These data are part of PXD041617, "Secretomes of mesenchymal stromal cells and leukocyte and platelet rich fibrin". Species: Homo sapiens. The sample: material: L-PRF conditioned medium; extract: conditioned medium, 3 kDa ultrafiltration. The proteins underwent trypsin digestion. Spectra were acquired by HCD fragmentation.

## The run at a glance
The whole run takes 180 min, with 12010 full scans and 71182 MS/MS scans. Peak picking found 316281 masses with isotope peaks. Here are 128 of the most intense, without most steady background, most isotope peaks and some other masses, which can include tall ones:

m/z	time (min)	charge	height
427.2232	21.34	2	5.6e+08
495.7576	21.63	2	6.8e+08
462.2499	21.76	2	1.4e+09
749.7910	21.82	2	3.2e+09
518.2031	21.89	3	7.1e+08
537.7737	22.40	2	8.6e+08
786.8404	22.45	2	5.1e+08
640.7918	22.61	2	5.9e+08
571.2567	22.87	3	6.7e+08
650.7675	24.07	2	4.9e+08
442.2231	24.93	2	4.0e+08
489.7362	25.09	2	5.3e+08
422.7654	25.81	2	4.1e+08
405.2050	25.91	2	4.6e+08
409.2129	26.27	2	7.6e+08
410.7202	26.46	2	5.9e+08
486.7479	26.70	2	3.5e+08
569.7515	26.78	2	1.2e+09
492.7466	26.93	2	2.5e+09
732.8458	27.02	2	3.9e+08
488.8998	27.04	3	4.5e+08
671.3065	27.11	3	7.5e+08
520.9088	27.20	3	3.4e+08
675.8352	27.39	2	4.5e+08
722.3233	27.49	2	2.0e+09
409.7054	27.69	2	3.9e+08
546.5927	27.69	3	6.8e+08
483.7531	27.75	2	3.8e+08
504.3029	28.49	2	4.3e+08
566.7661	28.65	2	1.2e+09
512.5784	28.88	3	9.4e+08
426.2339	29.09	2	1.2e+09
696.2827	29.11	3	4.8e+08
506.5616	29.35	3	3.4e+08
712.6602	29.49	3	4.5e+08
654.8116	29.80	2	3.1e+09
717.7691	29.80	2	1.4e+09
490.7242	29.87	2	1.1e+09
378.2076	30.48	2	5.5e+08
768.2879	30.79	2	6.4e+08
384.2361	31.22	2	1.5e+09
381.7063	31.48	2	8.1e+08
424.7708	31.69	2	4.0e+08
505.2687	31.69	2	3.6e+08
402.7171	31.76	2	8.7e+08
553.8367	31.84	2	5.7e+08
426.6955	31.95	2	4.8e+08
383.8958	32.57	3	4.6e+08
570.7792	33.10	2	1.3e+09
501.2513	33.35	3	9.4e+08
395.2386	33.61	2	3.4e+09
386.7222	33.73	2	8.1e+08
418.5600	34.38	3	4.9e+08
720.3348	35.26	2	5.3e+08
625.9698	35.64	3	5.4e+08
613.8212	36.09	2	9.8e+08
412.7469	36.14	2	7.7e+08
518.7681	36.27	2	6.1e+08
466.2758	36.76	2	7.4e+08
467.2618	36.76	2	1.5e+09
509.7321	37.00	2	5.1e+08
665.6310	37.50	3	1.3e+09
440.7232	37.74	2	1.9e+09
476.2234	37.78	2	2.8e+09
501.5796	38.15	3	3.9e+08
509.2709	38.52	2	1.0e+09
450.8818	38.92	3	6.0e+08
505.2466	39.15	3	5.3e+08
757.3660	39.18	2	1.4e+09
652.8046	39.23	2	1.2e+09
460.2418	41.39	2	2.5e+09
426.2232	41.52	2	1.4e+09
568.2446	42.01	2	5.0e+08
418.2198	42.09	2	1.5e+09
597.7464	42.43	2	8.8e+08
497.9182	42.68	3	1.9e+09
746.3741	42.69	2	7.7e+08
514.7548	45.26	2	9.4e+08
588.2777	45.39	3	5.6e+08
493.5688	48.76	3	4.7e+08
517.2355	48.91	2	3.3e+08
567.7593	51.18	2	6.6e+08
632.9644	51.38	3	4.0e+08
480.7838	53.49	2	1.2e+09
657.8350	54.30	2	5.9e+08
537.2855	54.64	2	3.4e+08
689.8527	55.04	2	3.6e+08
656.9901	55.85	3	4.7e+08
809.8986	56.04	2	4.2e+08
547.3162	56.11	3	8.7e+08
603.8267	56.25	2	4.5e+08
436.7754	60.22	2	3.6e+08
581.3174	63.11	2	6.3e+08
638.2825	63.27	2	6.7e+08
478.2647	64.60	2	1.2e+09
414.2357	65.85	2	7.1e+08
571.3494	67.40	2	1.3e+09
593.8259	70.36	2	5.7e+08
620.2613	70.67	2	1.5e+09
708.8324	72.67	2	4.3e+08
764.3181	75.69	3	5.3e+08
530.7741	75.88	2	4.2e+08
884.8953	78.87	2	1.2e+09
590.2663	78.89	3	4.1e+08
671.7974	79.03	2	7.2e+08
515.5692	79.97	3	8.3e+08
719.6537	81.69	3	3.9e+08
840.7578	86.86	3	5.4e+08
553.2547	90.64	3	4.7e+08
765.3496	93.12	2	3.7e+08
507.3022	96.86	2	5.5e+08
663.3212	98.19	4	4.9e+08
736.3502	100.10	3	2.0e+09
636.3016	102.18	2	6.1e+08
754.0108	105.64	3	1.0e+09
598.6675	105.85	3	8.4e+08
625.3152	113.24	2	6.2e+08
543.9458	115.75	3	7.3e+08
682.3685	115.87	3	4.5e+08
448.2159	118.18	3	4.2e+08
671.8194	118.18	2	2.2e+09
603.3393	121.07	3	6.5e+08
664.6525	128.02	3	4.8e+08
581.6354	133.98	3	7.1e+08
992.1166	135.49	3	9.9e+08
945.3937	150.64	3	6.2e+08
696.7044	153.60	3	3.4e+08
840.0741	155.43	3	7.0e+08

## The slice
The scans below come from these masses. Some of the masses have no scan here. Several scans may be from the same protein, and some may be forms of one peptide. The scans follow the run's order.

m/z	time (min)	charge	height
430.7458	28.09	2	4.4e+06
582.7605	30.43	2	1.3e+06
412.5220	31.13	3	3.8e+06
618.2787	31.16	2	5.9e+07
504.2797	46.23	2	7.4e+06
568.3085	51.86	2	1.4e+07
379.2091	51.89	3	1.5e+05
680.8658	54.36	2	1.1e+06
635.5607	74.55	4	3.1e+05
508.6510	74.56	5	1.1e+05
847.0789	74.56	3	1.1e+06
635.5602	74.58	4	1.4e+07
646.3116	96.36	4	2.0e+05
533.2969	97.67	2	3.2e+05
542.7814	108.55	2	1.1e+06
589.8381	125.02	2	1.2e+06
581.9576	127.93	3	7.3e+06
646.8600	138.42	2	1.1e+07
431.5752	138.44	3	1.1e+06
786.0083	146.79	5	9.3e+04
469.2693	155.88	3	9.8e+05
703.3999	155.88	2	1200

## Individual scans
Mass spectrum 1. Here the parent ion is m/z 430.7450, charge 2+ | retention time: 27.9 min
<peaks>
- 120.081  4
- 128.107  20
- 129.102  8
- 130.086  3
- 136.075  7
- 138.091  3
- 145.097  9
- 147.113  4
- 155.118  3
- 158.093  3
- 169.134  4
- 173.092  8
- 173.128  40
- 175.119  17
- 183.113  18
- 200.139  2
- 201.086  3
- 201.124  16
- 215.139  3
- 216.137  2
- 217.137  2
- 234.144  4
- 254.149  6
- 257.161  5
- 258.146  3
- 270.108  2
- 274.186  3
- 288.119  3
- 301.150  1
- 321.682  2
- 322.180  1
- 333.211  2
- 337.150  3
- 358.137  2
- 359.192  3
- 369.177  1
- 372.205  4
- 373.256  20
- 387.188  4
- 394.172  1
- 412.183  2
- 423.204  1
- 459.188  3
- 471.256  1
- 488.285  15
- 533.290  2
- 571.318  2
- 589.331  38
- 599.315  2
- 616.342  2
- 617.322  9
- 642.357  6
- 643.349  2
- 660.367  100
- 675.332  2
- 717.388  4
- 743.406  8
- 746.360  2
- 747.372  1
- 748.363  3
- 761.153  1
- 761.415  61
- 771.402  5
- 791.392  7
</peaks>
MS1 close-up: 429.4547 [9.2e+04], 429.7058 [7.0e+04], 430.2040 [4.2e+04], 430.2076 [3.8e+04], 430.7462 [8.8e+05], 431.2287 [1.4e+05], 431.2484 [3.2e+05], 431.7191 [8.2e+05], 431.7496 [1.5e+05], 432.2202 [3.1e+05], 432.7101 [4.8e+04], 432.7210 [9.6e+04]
Potential peptides:
  VTATDVVR (very strong)
Peak annotations:
* 145.097 = int. TA-CO
* 158.093 = y1-NH3
* 173.092 = int. TA
* 173.128 = a2
* 175.119 = y1
* 183.113 = b2-H2O
* 201.124 = b2
* 254.149 = b3-H2O
* 257.161 = y2-NH3
* 270.108 = int. ATD-H2O
* 274.186 = y2
* 288.119 = int. ATD
* 321.682 = y6-H2O(2+)
* 372.205 = y7-H2O(2+)
* 373.256 = y3
* 387.188 = int. ATDV
* 471.256 = y4-NH3
* 488.285 = y4
* 571.318 = y5-H2O
* 589.331 = y5
* 642.357 = y6-H2O
* 660.367 = y6
* 743.406 = y7-H2O
* 761.415 = y7

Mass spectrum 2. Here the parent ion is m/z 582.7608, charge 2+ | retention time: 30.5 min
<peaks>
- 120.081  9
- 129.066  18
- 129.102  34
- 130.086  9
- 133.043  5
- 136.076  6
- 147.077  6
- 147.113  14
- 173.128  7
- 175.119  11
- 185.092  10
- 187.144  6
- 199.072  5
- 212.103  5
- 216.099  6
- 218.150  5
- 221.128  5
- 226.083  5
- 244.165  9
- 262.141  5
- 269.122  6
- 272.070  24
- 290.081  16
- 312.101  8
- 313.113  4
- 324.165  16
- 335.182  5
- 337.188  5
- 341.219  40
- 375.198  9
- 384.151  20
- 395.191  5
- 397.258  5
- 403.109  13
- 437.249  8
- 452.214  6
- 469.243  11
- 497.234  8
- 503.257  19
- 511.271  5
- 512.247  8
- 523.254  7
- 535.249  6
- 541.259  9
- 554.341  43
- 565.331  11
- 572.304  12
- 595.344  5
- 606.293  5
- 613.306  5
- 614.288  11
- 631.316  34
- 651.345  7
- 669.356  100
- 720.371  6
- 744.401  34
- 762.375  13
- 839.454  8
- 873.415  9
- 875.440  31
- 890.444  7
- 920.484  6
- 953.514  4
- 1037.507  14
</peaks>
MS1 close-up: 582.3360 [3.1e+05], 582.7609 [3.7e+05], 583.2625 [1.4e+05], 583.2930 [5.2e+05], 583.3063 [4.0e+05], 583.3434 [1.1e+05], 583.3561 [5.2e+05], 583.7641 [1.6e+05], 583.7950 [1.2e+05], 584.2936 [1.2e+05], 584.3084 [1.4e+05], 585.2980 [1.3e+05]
Potential peptides:
  EC(cam)MLQQAER (very strong)
Peak annotations:
* 133.043 = imm. C(cam)
* 175.119 = y1
* 272.070 = b2-H2O
* 290.081 = b2
* 375.198 = y3
* 403.109 = b3-H2O
* 503.257 = y4
* 613.306 = y5-H2O
* 614.288 = y5-NH3
* 631.316 = y5
* 744.401 = y6
* 875.440 = y7

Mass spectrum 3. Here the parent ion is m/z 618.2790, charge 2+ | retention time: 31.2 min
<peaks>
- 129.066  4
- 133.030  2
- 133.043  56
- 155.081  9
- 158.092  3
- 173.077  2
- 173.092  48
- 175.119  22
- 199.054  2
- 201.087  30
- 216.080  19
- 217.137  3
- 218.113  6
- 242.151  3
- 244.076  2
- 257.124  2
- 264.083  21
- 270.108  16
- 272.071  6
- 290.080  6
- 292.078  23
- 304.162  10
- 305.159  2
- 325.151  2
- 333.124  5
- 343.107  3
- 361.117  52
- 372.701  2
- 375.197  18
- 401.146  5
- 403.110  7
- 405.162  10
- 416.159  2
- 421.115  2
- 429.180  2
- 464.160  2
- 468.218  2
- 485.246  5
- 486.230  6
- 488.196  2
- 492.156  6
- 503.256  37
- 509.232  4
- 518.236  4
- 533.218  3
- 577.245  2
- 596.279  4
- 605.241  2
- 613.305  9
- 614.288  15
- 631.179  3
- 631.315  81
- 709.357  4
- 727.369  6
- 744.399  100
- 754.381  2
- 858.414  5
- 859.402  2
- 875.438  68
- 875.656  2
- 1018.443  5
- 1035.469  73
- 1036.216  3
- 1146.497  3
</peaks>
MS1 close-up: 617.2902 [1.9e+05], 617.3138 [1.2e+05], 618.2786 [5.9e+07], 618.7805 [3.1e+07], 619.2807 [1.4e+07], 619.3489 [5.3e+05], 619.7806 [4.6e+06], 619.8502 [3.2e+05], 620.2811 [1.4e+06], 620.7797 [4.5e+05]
Against scan 2, the neutral mass is about 71.04 Da heavier. Recurring here: scan 2's y1, y3, y4, y5, y6 and y7. Moved by the same mass: that scan's b2 to 361.117 (b3 here).
Potential peptides:
  AEC(cam)MLQQAER (very strong)
Peak annotations:
* 133.043 = imm. C(cam)
* 158.092 = y1-NH3
* 173.092 = a2
* 175.119 = y1
* 201.087 = b2
* 242.151 = int. LQ
* 257.124 = int. QQ
* 264.083 = int. C(cam)M-CO
* 272.071 = int. EC(cam)-H2O
* 290.080 = int. EC(cam)
* 292.078 = int. C(cam)M
* 304.162 = y2
* 333.124 = a3
* 343.107 = b3-H2O
* 361.117 = b3
* 372.701 = y6(2+)
* 375.197 = y3
* 405.162 = int. C(cam)ML
* 464.160 = a4
* 485.246 = y4-H2O
* 486.230 = y4-NH3
* 492.156 = b4
* 503.256 = y4
* 509.232 = y8-H2O(2+)
* 518.236 = y8(2+)
* 533.218 = int. C(cam)MLQ
* 577.245 = a5
* 605.241 = b5
* 613.305 = y5-H2O
* 614.288 = y5-NH3
* 631.315 = y5
* 727.369 = y6-NH3
* 744.399 = y6
* 858.414 = y7-NH3
* 875.438 = y7
* 1018.443 = y8-NH3
* 1035.469 = y8
* 1146.497 = y9-H2O

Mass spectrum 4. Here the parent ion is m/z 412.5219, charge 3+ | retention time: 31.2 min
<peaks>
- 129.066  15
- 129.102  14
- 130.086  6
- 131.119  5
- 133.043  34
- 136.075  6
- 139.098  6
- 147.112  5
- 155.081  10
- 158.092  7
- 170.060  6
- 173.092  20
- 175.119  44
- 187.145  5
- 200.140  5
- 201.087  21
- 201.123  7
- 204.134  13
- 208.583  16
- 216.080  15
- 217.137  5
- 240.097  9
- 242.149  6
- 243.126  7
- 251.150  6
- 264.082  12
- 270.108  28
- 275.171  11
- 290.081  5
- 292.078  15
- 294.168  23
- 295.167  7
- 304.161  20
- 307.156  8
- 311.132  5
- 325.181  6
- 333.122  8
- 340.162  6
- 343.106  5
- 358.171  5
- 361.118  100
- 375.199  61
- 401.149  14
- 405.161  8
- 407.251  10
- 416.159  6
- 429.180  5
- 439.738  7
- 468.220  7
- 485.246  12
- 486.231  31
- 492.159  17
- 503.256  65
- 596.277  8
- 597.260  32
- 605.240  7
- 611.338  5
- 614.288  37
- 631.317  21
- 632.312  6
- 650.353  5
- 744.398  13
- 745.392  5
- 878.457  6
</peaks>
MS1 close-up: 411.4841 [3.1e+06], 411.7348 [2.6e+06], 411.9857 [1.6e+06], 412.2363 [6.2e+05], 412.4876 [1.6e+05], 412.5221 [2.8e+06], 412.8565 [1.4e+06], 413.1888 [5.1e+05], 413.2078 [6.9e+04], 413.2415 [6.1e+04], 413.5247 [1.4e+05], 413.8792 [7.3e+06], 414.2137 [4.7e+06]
Same neutral mass as scan 3, in a different charge state and at about the same time. Shared peaks include that scan's b4, b5, y1, y2, y3, y4, y5 and y6.
Potential peptides:
  AEC(cam)MLQQAER (very strong)
Peak annotations:
* 133.043 = imm. C(cam)
* 158.092 = y1-NH3
* 173.092 = a2
* 175.119 = y1
* 201.087 = b2
* 242.149 = int. LQ
* 243.126 = y4-H2O(2+)
* 264.082 = int. C(cam)M-CO
* 290.081 = int. EC(cam)
* 292.078 = int. C(cam)M
* 304.161 = y2
* 307.156 = y5-H2O(2+)
* 333.122 = a3
* 343.106 = b3-H2O
* 358.171 = y3-NH3
* 361.118 = b3
* 375.199 = y3
* 405.161 = int. C(cam)ML
* 485.246 = y4-H2O
* 486.231 = y4-NH3
* 492.159 = b4
* 503.256 = y4
* 605.240 = b5
* 614.288 = y5-NH3
* 631.317 = y5
* 744.398 = y6

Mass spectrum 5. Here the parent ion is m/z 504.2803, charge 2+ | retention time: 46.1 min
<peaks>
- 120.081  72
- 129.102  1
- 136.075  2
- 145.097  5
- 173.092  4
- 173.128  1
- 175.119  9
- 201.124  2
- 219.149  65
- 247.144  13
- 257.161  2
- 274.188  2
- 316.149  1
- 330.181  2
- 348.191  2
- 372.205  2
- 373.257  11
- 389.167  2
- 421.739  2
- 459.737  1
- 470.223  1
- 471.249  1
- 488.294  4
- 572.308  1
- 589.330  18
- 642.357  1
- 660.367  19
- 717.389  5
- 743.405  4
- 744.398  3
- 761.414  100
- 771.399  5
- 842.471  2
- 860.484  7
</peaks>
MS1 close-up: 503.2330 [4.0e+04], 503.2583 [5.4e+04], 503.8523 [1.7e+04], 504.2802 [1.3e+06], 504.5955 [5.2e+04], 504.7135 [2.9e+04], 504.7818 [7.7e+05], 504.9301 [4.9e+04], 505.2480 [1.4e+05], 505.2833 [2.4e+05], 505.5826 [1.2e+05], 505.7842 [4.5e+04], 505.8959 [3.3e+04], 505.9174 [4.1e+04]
Relative to scan 1, the neutral mass is about 147.07 Da heavier. Recurring here: that scan's y1, y2, y3, y5, y6 and y7. Moved by the same mass: scan 1's b2 to 348.191 (b3 here).
Potential peptides:
  FVTATDVVR (very strong)
Peak annotations:
* 120.081 = imm. F
* 145.097 = int. TA-CO
* 173.092 = int. TA
* 173.128 = int. VT-CO
* 175.119 = y1
* 201.124 = int. VT
* 219.149 = a2
* 247.144 = b2
* 257.161 = y2-NH3
* 274.188 = y2
* 316.149 = int. TDV
* 330.181 = b3-H2O
* 348.191 = b3
* 372.205 = y7-H2O(2+)
* 373.257 = y3
* 389.167 = int. TATD
* 421.739 = y8-H2O(2+)
* 572.308 = y5-NH3
* 589.330 = y5
* 642.357 = y6-H2O
* 660.367 = y6
* 743.405 = y7-H2O
* 761.414 = y7
* 842.471 = y8-H2O
* 860.484 = y8

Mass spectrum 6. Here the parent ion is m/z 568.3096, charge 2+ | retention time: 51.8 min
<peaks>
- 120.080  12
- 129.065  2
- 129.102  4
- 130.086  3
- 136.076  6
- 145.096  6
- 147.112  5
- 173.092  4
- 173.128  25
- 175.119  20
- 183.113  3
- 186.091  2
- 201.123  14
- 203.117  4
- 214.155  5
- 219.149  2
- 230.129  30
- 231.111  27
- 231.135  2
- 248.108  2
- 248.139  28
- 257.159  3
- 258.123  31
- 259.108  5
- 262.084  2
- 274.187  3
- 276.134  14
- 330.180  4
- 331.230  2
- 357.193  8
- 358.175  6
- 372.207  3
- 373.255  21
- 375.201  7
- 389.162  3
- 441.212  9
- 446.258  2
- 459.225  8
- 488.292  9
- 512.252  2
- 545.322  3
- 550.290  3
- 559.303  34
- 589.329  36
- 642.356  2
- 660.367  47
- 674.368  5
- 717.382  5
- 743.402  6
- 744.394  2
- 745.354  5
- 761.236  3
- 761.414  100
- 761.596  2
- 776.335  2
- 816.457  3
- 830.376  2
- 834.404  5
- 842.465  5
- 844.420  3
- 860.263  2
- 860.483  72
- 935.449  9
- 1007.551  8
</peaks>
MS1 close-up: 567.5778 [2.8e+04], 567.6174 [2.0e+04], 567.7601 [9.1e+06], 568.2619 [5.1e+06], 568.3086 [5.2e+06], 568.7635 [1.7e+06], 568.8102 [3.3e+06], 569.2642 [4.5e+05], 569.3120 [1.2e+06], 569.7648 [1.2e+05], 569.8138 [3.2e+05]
Relative to scan 5, the neutral mass is about 128.06 Da heavier. Recurring here: scan 5's y1, y2, y3, y5, y6, y7 and y8. Shifted by that mass: that scan's b2 to 375.201 (b3 here).
Potential peptides:
  QFVTATDVVR (very strong)
Peak annotations:
* 120.080 = imm. F
* 145.096 = int. TA-CO
* 173.092 = int. TA
* 173.128 = int. VT-CO
* 175.119 = y1
* 183.113 = int. VT-H2O
* 201.123 = int. VT
* 248.139 = a2
* 257.159 = y2-NH3
* 258.123 = b2-H2O
* 259.108 = b2-NH3
* 274.187 = y2
* 276.134 = b2
* 357.193 = b3-H2O
* 358.175 = b3-NH3
* 372.207 = y7-H2O(2+)
* 373.255 = y3
* 375.201 = b3
* 459.225 = b4-NH3
* 559.303 = precursor-H2O(2+)
* 589.329 = y5
* 642.356 = y6-H2O
* 660.367 = y6
* 743.402 = y7-H2O
* 744.394 = y7-NH3
* 745.354 = b7-H2O
* 761.414 = y7
* 842.465 = y8-H2O
* 844.420 = b8-H2O
* 860.483 = y8
* 1007.551 = y9

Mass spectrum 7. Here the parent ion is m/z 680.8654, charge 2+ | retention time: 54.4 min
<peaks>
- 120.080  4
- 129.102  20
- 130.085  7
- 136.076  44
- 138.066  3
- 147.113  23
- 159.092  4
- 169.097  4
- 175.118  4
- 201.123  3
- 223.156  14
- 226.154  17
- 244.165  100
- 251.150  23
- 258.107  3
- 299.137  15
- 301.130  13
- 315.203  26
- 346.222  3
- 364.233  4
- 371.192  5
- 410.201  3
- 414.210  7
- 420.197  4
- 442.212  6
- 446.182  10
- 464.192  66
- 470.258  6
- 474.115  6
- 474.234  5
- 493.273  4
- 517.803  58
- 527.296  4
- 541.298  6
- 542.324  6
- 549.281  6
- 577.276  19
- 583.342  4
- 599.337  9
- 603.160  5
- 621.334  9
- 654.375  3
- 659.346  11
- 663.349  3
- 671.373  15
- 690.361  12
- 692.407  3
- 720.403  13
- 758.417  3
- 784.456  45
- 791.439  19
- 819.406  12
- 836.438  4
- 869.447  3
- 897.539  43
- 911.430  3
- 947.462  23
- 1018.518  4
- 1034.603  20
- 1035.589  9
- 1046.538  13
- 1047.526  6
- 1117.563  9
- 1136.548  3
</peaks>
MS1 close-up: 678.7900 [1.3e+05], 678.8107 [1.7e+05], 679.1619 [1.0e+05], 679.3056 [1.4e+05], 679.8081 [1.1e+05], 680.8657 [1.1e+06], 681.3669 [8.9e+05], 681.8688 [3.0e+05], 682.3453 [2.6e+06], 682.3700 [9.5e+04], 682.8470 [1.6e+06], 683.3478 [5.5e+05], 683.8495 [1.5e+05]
Potential peptides:
  YYHLLEQVAPK (very strong)
Peak annotations:
* 129.102 = y1-H2O
* 130.085 = y1-NH3
* 136.076 = imm. Y
* 147.113 = y1
* 169.097 = int. AP
* 223.156 = int. HL-CO
* 226.154 = y2-H2O
* 244.165 = y2
* 251.150 = int. HL
* 258.107 = int. EQ
* 299.137 = a2
* 301.130 = int. YH
* 315.203 = y3
* 364.233 = int. HLL
* 371.192 = int. LEQ
* 410.201 = b6(2+)
* 446.182 = b3-H2O
* 464.192 = b3
* 470.258 = int. LEQV
* 474.234 = b7(2+)
* 493.273 = int. HLLE
* 517.803 = y9(2+)
* 527.296 = int. YHLL
* 542.324 = y5
* 549.281 = a4
* 577.276 = b4
* 599.337 = y10(2+)
* 671.373 = y6
* 690.361 = b5
* 784.456 = y7
* 819.406 = b6
* 897.539 = y8
* 947.462 = b7
* 1034.603 = y9
* 1046.538 = b8
* 1117.563 = b9

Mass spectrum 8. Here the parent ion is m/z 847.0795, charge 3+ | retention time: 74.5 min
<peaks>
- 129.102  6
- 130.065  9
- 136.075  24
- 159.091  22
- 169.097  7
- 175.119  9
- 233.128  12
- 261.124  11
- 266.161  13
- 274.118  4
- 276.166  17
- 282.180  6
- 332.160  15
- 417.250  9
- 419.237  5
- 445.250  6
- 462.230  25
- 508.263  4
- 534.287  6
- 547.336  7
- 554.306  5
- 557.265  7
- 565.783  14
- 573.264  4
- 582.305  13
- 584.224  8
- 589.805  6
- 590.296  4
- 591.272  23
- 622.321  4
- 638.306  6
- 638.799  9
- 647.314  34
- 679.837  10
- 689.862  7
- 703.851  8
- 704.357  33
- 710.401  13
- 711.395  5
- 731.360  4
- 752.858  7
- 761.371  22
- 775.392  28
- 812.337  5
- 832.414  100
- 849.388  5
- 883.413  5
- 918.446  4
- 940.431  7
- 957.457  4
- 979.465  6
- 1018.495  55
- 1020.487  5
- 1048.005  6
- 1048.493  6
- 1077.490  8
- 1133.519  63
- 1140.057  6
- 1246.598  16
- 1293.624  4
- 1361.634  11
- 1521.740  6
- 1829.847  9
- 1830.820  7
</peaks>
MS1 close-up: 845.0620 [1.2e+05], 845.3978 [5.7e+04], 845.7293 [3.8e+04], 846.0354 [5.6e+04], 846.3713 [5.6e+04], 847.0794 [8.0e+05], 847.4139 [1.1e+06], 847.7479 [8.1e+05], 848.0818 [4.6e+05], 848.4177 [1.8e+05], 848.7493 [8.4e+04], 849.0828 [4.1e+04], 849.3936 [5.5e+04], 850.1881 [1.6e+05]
Potential peptides:
  YPALHKPENQDIDWGALEGETR (very strong)
Peak annotations:
* 136.075 = imm. Y
* 159.091 = imm. W
* 169.097 = int. PA
* 175.119 = y1
* 233.128 = a2
* 261.124 = b2
* 266.161 = int. HK
* 276.166 = y2
* 282.180 = int. PAL
* 332.160 = b3
* 417.250 = a4
* 419.237 = int. PALH
* 445.250 = b4
* 462.230 = y4
* 547.336 = int. PALHK
* 554.306 = a5
* 573.264 = y5-H2O
* 582.305 = b5
* 589.805 = b10(2+)
* 591.272 = y5
* 638.306 = b11-H2O(2+)
* 638.799 = b11-NH3(2+)
* 647.314 = b11(2+)
* 703.851 = b12(2+)
* 704.357 = y6
* 710.401 = b6
* 752.858 = b13-NH3(2+)
* 761.371 = b13(2+)
* 775.392 = y7
* 832.414 = y8
* 918.446 = b16(2+)
* 979.465 = y17(2+)
* 1018.495 = y9
* 1048.005 = y18(2+)
* 1133.519 = y10
* 1140.057 = y20(2+)
* 1246.598 = y11
* 1293.624 = b11
* 1361.634 = y12
* 1521.740 = b13
* 1829.847 = y16

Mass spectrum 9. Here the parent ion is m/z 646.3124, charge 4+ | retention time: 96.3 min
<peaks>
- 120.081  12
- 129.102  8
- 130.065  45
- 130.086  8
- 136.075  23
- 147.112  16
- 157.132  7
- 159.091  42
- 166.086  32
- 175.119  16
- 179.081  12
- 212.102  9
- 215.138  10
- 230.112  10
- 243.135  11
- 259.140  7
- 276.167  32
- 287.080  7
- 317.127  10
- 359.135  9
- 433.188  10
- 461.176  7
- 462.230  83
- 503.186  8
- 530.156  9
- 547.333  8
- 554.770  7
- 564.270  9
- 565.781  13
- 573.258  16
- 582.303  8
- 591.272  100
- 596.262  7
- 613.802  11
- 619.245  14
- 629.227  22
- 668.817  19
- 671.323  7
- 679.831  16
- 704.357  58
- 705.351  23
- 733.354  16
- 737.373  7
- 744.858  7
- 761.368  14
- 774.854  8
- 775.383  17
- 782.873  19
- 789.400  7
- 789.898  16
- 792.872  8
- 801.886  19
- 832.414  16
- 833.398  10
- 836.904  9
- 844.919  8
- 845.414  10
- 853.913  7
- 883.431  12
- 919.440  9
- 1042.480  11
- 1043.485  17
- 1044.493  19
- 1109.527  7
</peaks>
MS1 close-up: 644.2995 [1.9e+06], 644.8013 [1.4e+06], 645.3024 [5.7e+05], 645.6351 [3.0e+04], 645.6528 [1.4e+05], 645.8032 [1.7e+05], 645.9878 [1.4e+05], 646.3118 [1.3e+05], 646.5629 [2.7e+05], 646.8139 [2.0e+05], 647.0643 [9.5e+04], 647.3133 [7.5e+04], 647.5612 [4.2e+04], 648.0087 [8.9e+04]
Potential peptides:
  (carb)-YPALHKPENQDIDWGALEGETR (very weak)
Peak annotations:
* 136.075 = imm. Y
* 159.091 = imm. W
* 175.119 = y1
* 179.081 = a1
* 215.138 = int. LE-CO
* 243.135 = int. LE
* 259.140 = y2-NH3
* 276.167 = y2
* 359.135 = int. DWG
* 462.230 = y4
* 547.333 = int. PALHK
* 573.258 = y5-H2O
* 591.272 = y5
* 668.817 = b11(2+)
* 704.357 = y6
* 782.873 = b13(2+)
* 832.414 = y8

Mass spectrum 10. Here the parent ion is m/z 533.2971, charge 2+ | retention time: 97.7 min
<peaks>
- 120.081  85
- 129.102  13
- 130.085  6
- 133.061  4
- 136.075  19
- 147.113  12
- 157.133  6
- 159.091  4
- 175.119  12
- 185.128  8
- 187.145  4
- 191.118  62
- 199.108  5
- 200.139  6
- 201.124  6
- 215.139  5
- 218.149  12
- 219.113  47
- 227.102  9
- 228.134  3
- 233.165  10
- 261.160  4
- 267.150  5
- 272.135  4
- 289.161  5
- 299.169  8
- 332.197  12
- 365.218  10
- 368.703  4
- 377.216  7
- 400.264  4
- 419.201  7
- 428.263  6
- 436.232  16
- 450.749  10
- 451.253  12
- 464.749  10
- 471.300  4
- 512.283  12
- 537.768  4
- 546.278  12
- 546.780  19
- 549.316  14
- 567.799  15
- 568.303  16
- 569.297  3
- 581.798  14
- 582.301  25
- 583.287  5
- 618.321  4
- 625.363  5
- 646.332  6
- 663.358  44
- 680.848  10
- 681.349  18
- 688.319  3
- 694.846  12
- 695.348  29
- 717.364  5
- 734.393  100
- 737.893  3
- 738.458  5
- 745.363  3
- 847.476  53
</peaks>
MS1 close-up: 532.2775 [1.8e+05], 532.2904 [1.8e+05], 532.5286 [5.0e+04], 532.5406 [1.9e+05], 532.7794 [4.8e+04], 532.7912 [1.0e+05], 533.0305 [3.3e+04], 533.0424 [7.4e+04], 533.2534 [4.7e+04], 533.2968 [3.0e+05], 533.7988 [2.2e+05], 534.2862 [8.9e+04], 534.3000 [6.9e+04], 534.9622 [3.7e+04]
Potential peptides:
  AFIANLFNR (very strong)
Peak annotations:
* 120.081 = imm. F
* 157.133 = int. IA-CO
* 175.119 = y1
* 185.128 = int. IA
* 191.118 = a2
* 200.139 = int. NL-CO
* 219.113 = b2
* 228.134 = int. NL
* 233.165 = int. FI-CO
* 261.160 = int. FI
* 272.135 = y2-NH3
* 289.161 = y2
* 299.169 = int. IAN
* 332.197 = b3
* 419.201 = y3-NH3
* 436.232 = y3
* 549.316 = y4
* 646.332 = y5-NH3
* 663.358 = y5
* 717.364 = y6-NH3
* 734.393 = y6
* 847.476 = y7

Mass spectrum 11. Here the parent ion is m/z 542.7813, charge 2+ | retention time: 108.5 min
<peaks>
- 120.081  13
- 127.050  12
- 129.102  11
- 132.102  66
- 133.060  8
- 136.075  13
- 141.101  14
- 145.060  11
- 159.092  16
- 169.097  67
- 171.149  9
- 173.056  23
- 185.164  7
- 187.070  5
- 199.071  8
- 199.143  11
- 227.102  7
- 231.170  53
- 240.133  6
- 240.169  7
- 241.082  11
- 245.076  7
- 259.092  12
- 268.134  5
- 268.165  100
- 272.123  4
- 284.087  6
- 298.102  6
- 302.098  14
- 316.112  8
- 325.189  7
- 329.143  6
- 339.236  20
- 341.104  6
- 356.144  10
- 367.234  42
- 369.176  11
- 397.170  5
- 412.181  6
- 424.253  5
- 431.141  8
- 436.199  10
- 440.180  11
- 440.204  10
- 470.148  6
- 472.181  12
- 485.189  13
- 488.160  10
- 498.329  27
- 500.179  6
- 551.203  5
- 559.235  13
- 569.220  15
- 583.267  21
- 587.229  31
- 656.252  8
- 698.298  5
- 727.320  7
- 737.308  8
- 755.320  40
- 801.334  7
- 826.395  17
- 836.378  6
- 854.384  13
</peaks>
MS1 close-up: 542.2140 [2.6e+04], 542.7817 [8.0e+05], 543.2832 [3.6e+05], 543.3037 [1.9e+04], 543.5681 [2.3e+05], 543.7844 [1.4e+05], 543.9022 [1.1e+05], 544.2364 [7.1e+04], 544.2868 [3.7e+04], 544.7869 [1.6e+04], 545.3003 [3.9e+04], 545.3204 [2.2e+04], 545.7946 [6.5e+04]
Potential peptides:
  GDEEGVPAVVI (very strong)
Peak annotations:
* 132.102 = y1
* 145.060 = a2
* 173.056 = b2
* 231.170 = y2
* 268.165 = int. VPA
* 284.087 = b3-H2O
* 298.102 = int. EEG-H2O
* 302.098 = b3
* 316.112 = int. EEG
* 325.189 = int. GVPA
* 367.234 = int. VPAV
* 431.141 = b4
* 470.148 = b5-H2O
* 488.160 = b5
* 498.329 = y5
* 559.235 = a6
* 569.220 = b6-H2O
* 587.229 = b6
* 727.320 = a8
* 737.308 = b8-H2O
* 755.320 = b8
* 826.395 = a9
* 836.378 = b9-H2O
* 854.384 = b9

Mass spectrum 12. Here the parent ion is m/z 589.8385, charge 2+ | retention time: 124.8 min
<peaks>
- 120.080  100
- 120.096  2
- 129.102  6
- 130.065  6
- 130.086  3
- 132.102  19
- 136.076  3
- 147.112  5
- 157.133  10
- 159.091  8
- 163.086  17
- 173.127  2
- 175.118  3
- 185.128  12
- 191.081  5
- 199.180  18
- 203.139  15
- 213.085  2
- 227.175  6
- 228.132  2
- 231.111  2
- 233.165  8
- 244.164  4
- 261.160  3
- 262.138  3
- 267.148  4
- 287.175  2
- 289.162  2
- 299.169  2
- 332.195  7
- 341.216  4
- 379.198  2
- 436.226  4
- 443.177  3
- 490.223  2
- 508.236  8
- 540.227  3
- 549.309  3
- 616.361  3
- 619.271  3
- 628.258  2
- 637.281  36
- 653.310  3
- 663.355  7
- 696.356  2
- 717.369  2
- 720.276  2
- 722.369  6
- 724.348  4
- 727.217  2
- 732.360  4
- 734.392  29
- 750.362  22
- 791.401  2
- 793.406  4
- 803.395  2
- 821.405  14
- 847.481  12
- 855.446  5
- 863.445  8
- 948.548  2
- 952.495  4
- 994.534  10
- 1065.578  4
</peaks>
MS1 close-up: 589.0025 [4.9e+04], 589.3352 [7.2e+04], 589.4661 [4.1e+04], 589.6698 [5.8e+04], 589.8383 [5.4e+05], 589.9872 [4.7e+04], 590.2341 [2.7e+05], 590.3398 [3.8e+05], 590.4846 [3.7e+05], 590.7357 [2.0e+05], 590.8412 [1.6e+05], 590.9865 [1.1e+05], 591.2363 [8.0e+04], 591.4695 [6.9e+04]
Relative to scan 10, the neutral mass is about 113.08 Da heavier. The peaks in common include that scan's y1, y2, y3, y4, y5, y6 and y7. Moved by the same mass: scan 10's b2 to 332.195 (b3 here).
Potential peptides:
  LAFIANLFNR (very strong)
Peak annotations:
* 120.080 = imm. F
* 157.133 = a2
* 175.118 = y1
* 185.128 = b2
* 228.132 = int. NL
* 233.165 = int. FI-CO
* 261.160 = int. FI
* 289.162 = y2
* 299.169 = int. IAN
* 332.195 = b3
* 436.226 = y3
* 549.309 = y4
* 663.355 = y5
* 717.369 = y6-NH3
* 734.392 = y6
* 847.481 = y7
* 994.534 = y8
* 1065.578 = y9

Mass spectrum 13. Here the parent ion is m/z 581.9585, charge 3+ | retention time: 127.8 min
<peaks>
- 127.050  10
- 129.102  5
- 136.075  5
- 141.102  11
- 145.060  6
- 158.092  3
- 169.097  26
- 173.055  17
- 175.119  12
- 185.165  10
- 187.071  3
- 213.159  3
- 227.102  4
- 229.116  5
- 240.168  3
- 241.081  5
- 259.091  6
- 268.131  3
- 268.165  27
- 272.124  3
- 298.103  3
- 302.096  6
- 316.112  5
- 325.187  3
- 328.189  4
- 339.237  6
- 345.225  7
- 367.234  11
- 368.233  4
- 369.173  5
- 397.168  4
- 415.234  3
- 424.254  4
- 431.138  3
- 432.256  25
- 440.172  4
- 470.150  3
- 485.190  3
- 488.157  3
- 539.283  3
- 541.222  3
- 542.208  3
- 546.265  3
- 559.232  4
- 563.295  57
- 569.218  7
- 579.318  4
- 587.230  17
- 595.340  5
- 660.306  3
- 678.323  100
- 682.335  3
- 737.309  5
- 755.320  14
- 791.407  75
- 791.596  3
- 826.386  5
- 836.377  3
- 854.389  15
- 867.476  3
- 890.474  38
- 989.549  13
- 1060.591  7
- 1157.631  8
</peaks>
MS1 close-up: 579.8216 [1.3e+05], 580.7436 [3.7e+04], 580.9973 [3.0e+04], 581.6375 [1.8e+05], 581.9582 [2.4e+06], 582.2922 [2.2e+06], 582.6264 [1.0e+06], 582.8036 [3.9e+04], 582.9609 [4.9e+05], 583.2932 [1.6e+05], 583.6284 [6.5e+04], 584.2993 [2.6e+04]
Relative to scan 11, the neutral mass is about 659.31 Da heavier. Recurring here: that scan's b2, b3, b4, b5, b6, b8 and b9. Moved by the same mass: scan 11's y1 to 791.407 (y7 here), y2 to 890.474 (y8 here), y5 to 1157.631 (y11 here).
Potential peptides:
  GDEEGVPAVVIDMSGLR (very strong)
Peak annotations:
* 141.102 = int. PA-CO
* 145.060 = a2
* 158.092 = y1-NH3
* 169.097 = int. PA
* 173.055 = b2
* 175.119 = y1
* 185.165 = int. VI-CO
* 187.071 = int. EG
* 213.159 = int. VI
* 229.116 = int. ID
* 241.081 = int. EE-H2O
* 259.091 = int. EE
* 268.165 = int. VPA
* 298.103 = int. EEG-H2O
* 302.096 = b3
* 316.112 = int. EEG
* 325.187 = int. GVPA
* 345.225 = y3
* 367.234 = int. VPAV
* 415.234 = y4-NH3
* 431.138 = b4
* 432.256 = y4
* 470.150 = b5-H2O
* 488.157 = b5
* 546.265 = y5-NH3
* 559.232 = a6
* 563.295 = y5
* 569.218 = b6-H2O
* 579.318 = y11(2+)
* 587.230 = b6
* 595.340 = int. PAVVID
* 660.306 = y6-H2O
* 678.323 = y6
* 737.309 = b8-H2O
* 755.320 = b8
* 791.407 = y7
* 836.377 = b9-H2O
* 854.389 = b9
* 890.474 = y8
* 989.549 = y9
* 1157.631 = y11

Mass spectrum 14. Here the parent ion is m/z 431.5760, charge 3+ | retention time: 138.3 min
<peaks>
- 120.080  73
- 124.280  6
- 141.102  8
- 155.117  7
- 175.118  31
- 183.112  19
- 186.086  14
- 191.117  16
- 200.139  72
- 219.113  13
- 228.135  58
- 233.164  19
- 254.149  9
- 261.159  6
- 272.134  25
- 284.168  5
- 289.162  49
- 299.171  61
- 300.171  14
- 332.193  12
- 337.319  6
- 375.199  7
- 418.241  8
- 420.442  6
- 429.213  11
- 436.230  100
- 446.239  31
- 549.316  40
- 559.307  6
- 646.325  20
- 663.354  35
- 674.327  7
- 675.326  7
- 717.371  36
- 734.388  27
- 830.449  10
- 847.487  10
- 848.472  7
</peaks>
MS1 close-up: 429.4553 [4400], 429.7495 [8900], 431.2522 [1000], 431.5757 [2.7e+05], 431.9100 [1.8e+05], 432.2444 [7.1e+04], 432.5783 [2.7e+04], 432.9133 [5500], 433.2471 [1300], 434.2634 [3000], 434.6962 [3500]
Against scan 12, this peptide measures about 114.04 Da heavier. The peaks in common include scan 12's y1, y2, y3, y4, y5, y6 and y7. Shifted by that mass: scan 12's b2 to 299.171 (b3 here), b3 to 446.239 (b4 here).
Potential peptides:
  NLAFIANLFNR (very strong)
Peak annotations:
* 120.080 = imm. F
* 175.118 = y1
* 186.086 = int. AN
* 191.117 = int. AF-CO
* 200.139 = a2
* 219.113 = int. AF
* 228.135 = b2
* 233.164 = int. FI-CO
* 261.159 = int. FI
* 272.134 = y2-NH3
* 289.162 = y2
* 299.171 = b3
* 418.241 = a4
* 429.213 = b4-NH3
* 436.230 = y3
* 446.239 = b4
* 549.316 = y4
* 646.325 = y5-NH3
* 663.354 = y5
* 717.371 = y6-NH3
* 734.388 = y6
* 830.449 = y7-NH3
* 847.487 = y7

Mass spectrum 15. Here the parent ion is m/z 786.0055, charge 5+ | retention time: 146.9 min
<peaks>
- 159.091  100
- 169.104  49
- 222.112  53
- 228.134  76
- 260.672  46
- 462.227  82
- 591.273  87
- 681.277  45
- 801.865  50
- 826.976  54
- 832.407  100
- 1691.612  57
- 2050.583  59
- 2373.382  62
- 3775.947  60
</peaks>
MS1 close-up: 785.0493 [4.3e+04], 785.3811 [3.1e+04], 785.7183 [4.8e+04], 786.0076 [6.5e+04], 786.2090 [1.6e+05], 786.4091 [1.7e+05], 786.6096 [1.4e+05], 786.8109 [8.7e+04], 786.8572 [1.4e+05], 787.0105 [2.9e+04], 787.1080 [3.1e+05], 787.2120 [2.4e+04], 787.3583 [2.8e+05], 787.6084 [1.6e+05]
Relative to scan 8, this peptide measures about 1386.77 Da heavier. The peaks in common include that scan's y4, y5 and y8.
Potential peptides:
  LNLAFIANLFNRYPALHKPENQDIDWGALEGETR (weak)
Peak annotations:
* 159.091 = imm. W
* 228.134 = b2
* 462.227 = y4
* 591.273 = y5
* 832.407 = y8

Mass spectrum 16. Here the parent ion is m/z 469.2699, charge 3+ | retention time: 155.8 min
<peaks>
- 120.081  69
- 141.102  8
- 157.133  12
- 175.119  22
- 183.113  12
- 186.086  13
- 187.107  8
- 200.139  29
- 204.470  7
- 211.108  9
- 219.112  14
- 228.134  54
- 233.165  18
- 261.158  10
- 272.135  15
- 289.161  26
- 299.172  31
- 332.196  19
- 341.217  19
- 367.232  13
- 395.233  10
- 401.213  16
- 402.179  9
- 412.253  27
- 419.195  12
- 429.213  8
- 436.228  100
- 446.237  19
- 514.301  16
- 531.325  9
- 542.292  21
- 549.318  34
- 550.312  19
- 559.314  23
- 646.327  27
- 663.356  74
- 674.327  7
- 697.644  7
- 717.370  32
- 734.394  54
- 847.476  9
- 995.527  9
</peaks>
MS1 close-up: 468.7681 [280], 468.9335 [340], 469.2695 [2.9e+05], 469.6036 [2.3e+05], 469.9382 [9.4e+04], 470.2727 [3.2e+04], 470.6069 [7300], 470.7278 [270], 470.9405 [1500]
Against scan 14, this peptide measures about 113.08 Da heavier. The peaks in common include scan 14's y1, y2, y3, y4, y5, y6 and y7. Moved by the same mass: that scan's b2 to 341.217 (b3 here), b3 to 412.253 (b4 here), b4 to 559.314 (b5 here).
Potential peptides:
  LNLAFIANLFNR (very strong)
Peak annotations:
* 120.081 = imm. F
* 175.119 = y1
* 186.086 = int. AN
* 200.139 = a2
* 211.108 = b2-NH3
* 219.112 = int. AF
* 228.134 = b2
* 233.165 = int. FI-CO
* 261.158 = int. FI
* 272.135 = y2-NH3
* 289.161 = y2
* 299.172 = int. NLA
* 332.196 = int. LAF
* 341.217 = b3
* 395.233 = b4-NH3
* 412.253 = b4
* 436.228 = y3
* 446.237 = int. NLAF
* 531.325 = a5
* 542.292 = b5-NH3
* 549.318 = y4
* 559.314 = b5
* 646.327 = y5-NH3
* 663.356 = y5
* 717.370 = y6-NH3
* 734.394 = y6
* 847.476 = y7

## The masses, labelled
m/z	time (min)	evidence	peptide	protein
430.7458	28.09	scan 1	VTATDVVR	LCP1
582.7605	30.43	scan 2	EC(cam)MLQQAER	LCP1
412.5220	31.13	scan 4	AEC(cam)MLQQAER	LCP1
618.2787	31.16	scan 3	AEC(cam)MLQQAER	LCP1
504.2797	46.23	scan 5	FVTATDVVR	LCP1
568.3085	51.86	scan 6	QFVTATDVVR	LCP1
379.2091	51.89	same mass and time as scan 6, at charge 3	QFVTATDVVR	LCP1
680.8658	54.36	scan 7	YYHLLEQVAPK	LCP1
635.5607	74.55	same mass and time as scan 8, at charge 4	YPALHKPENQDIDWGALEGETR	LCP1
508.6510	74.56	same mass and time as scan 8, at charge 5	YPALHKPENQDIDWGALEGETR	LCP1
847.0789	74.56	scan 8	YPALHKPENQDIDWGALEGETR	LCP1
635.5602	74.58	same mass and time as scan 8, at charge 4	YPALHKPENQDIDWGALEGETR	LCP1
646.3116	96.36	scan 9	(carb)-YPALHKPENQDIDWGALEGETR (only a guess)	LCP1, if the peptide is right
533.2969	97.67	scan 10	AFIANLFNR	LCP1
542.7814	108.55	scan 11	GDEEGVPAVVI	LCP1
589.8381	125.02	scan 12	LAFIANLFNR	LCP1
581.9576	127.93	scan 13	GDEEGVPAVVIDMSGLR	LCP1
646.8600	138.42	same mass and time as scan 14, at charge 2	NLAFIANLFNR	LCP1
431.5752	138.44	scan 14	NLAFIANLFNR	LCP1
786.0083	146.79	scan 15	LNLAFIANLFNRYPALHKPENQDIDWGALEGETR (uncertain)	LCP1, if the peptide is right
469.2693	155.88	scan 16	LNLAFIANLFNR	LCP1
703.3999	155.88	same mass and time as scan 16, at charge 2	LNLAFIANLFNR	LCP1

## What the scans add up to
- Scans 1, 2, 3, 4, 5, 6, 7, 8, 10, 11, 12, 13, 14 and 16: 13 peptides of Plastin-2 (LCP1, P13796). These scans cover residues 299-326, 334-343, 348-357 and 362-395 of its 627 residues. Scans 9 and 15 may belong here too.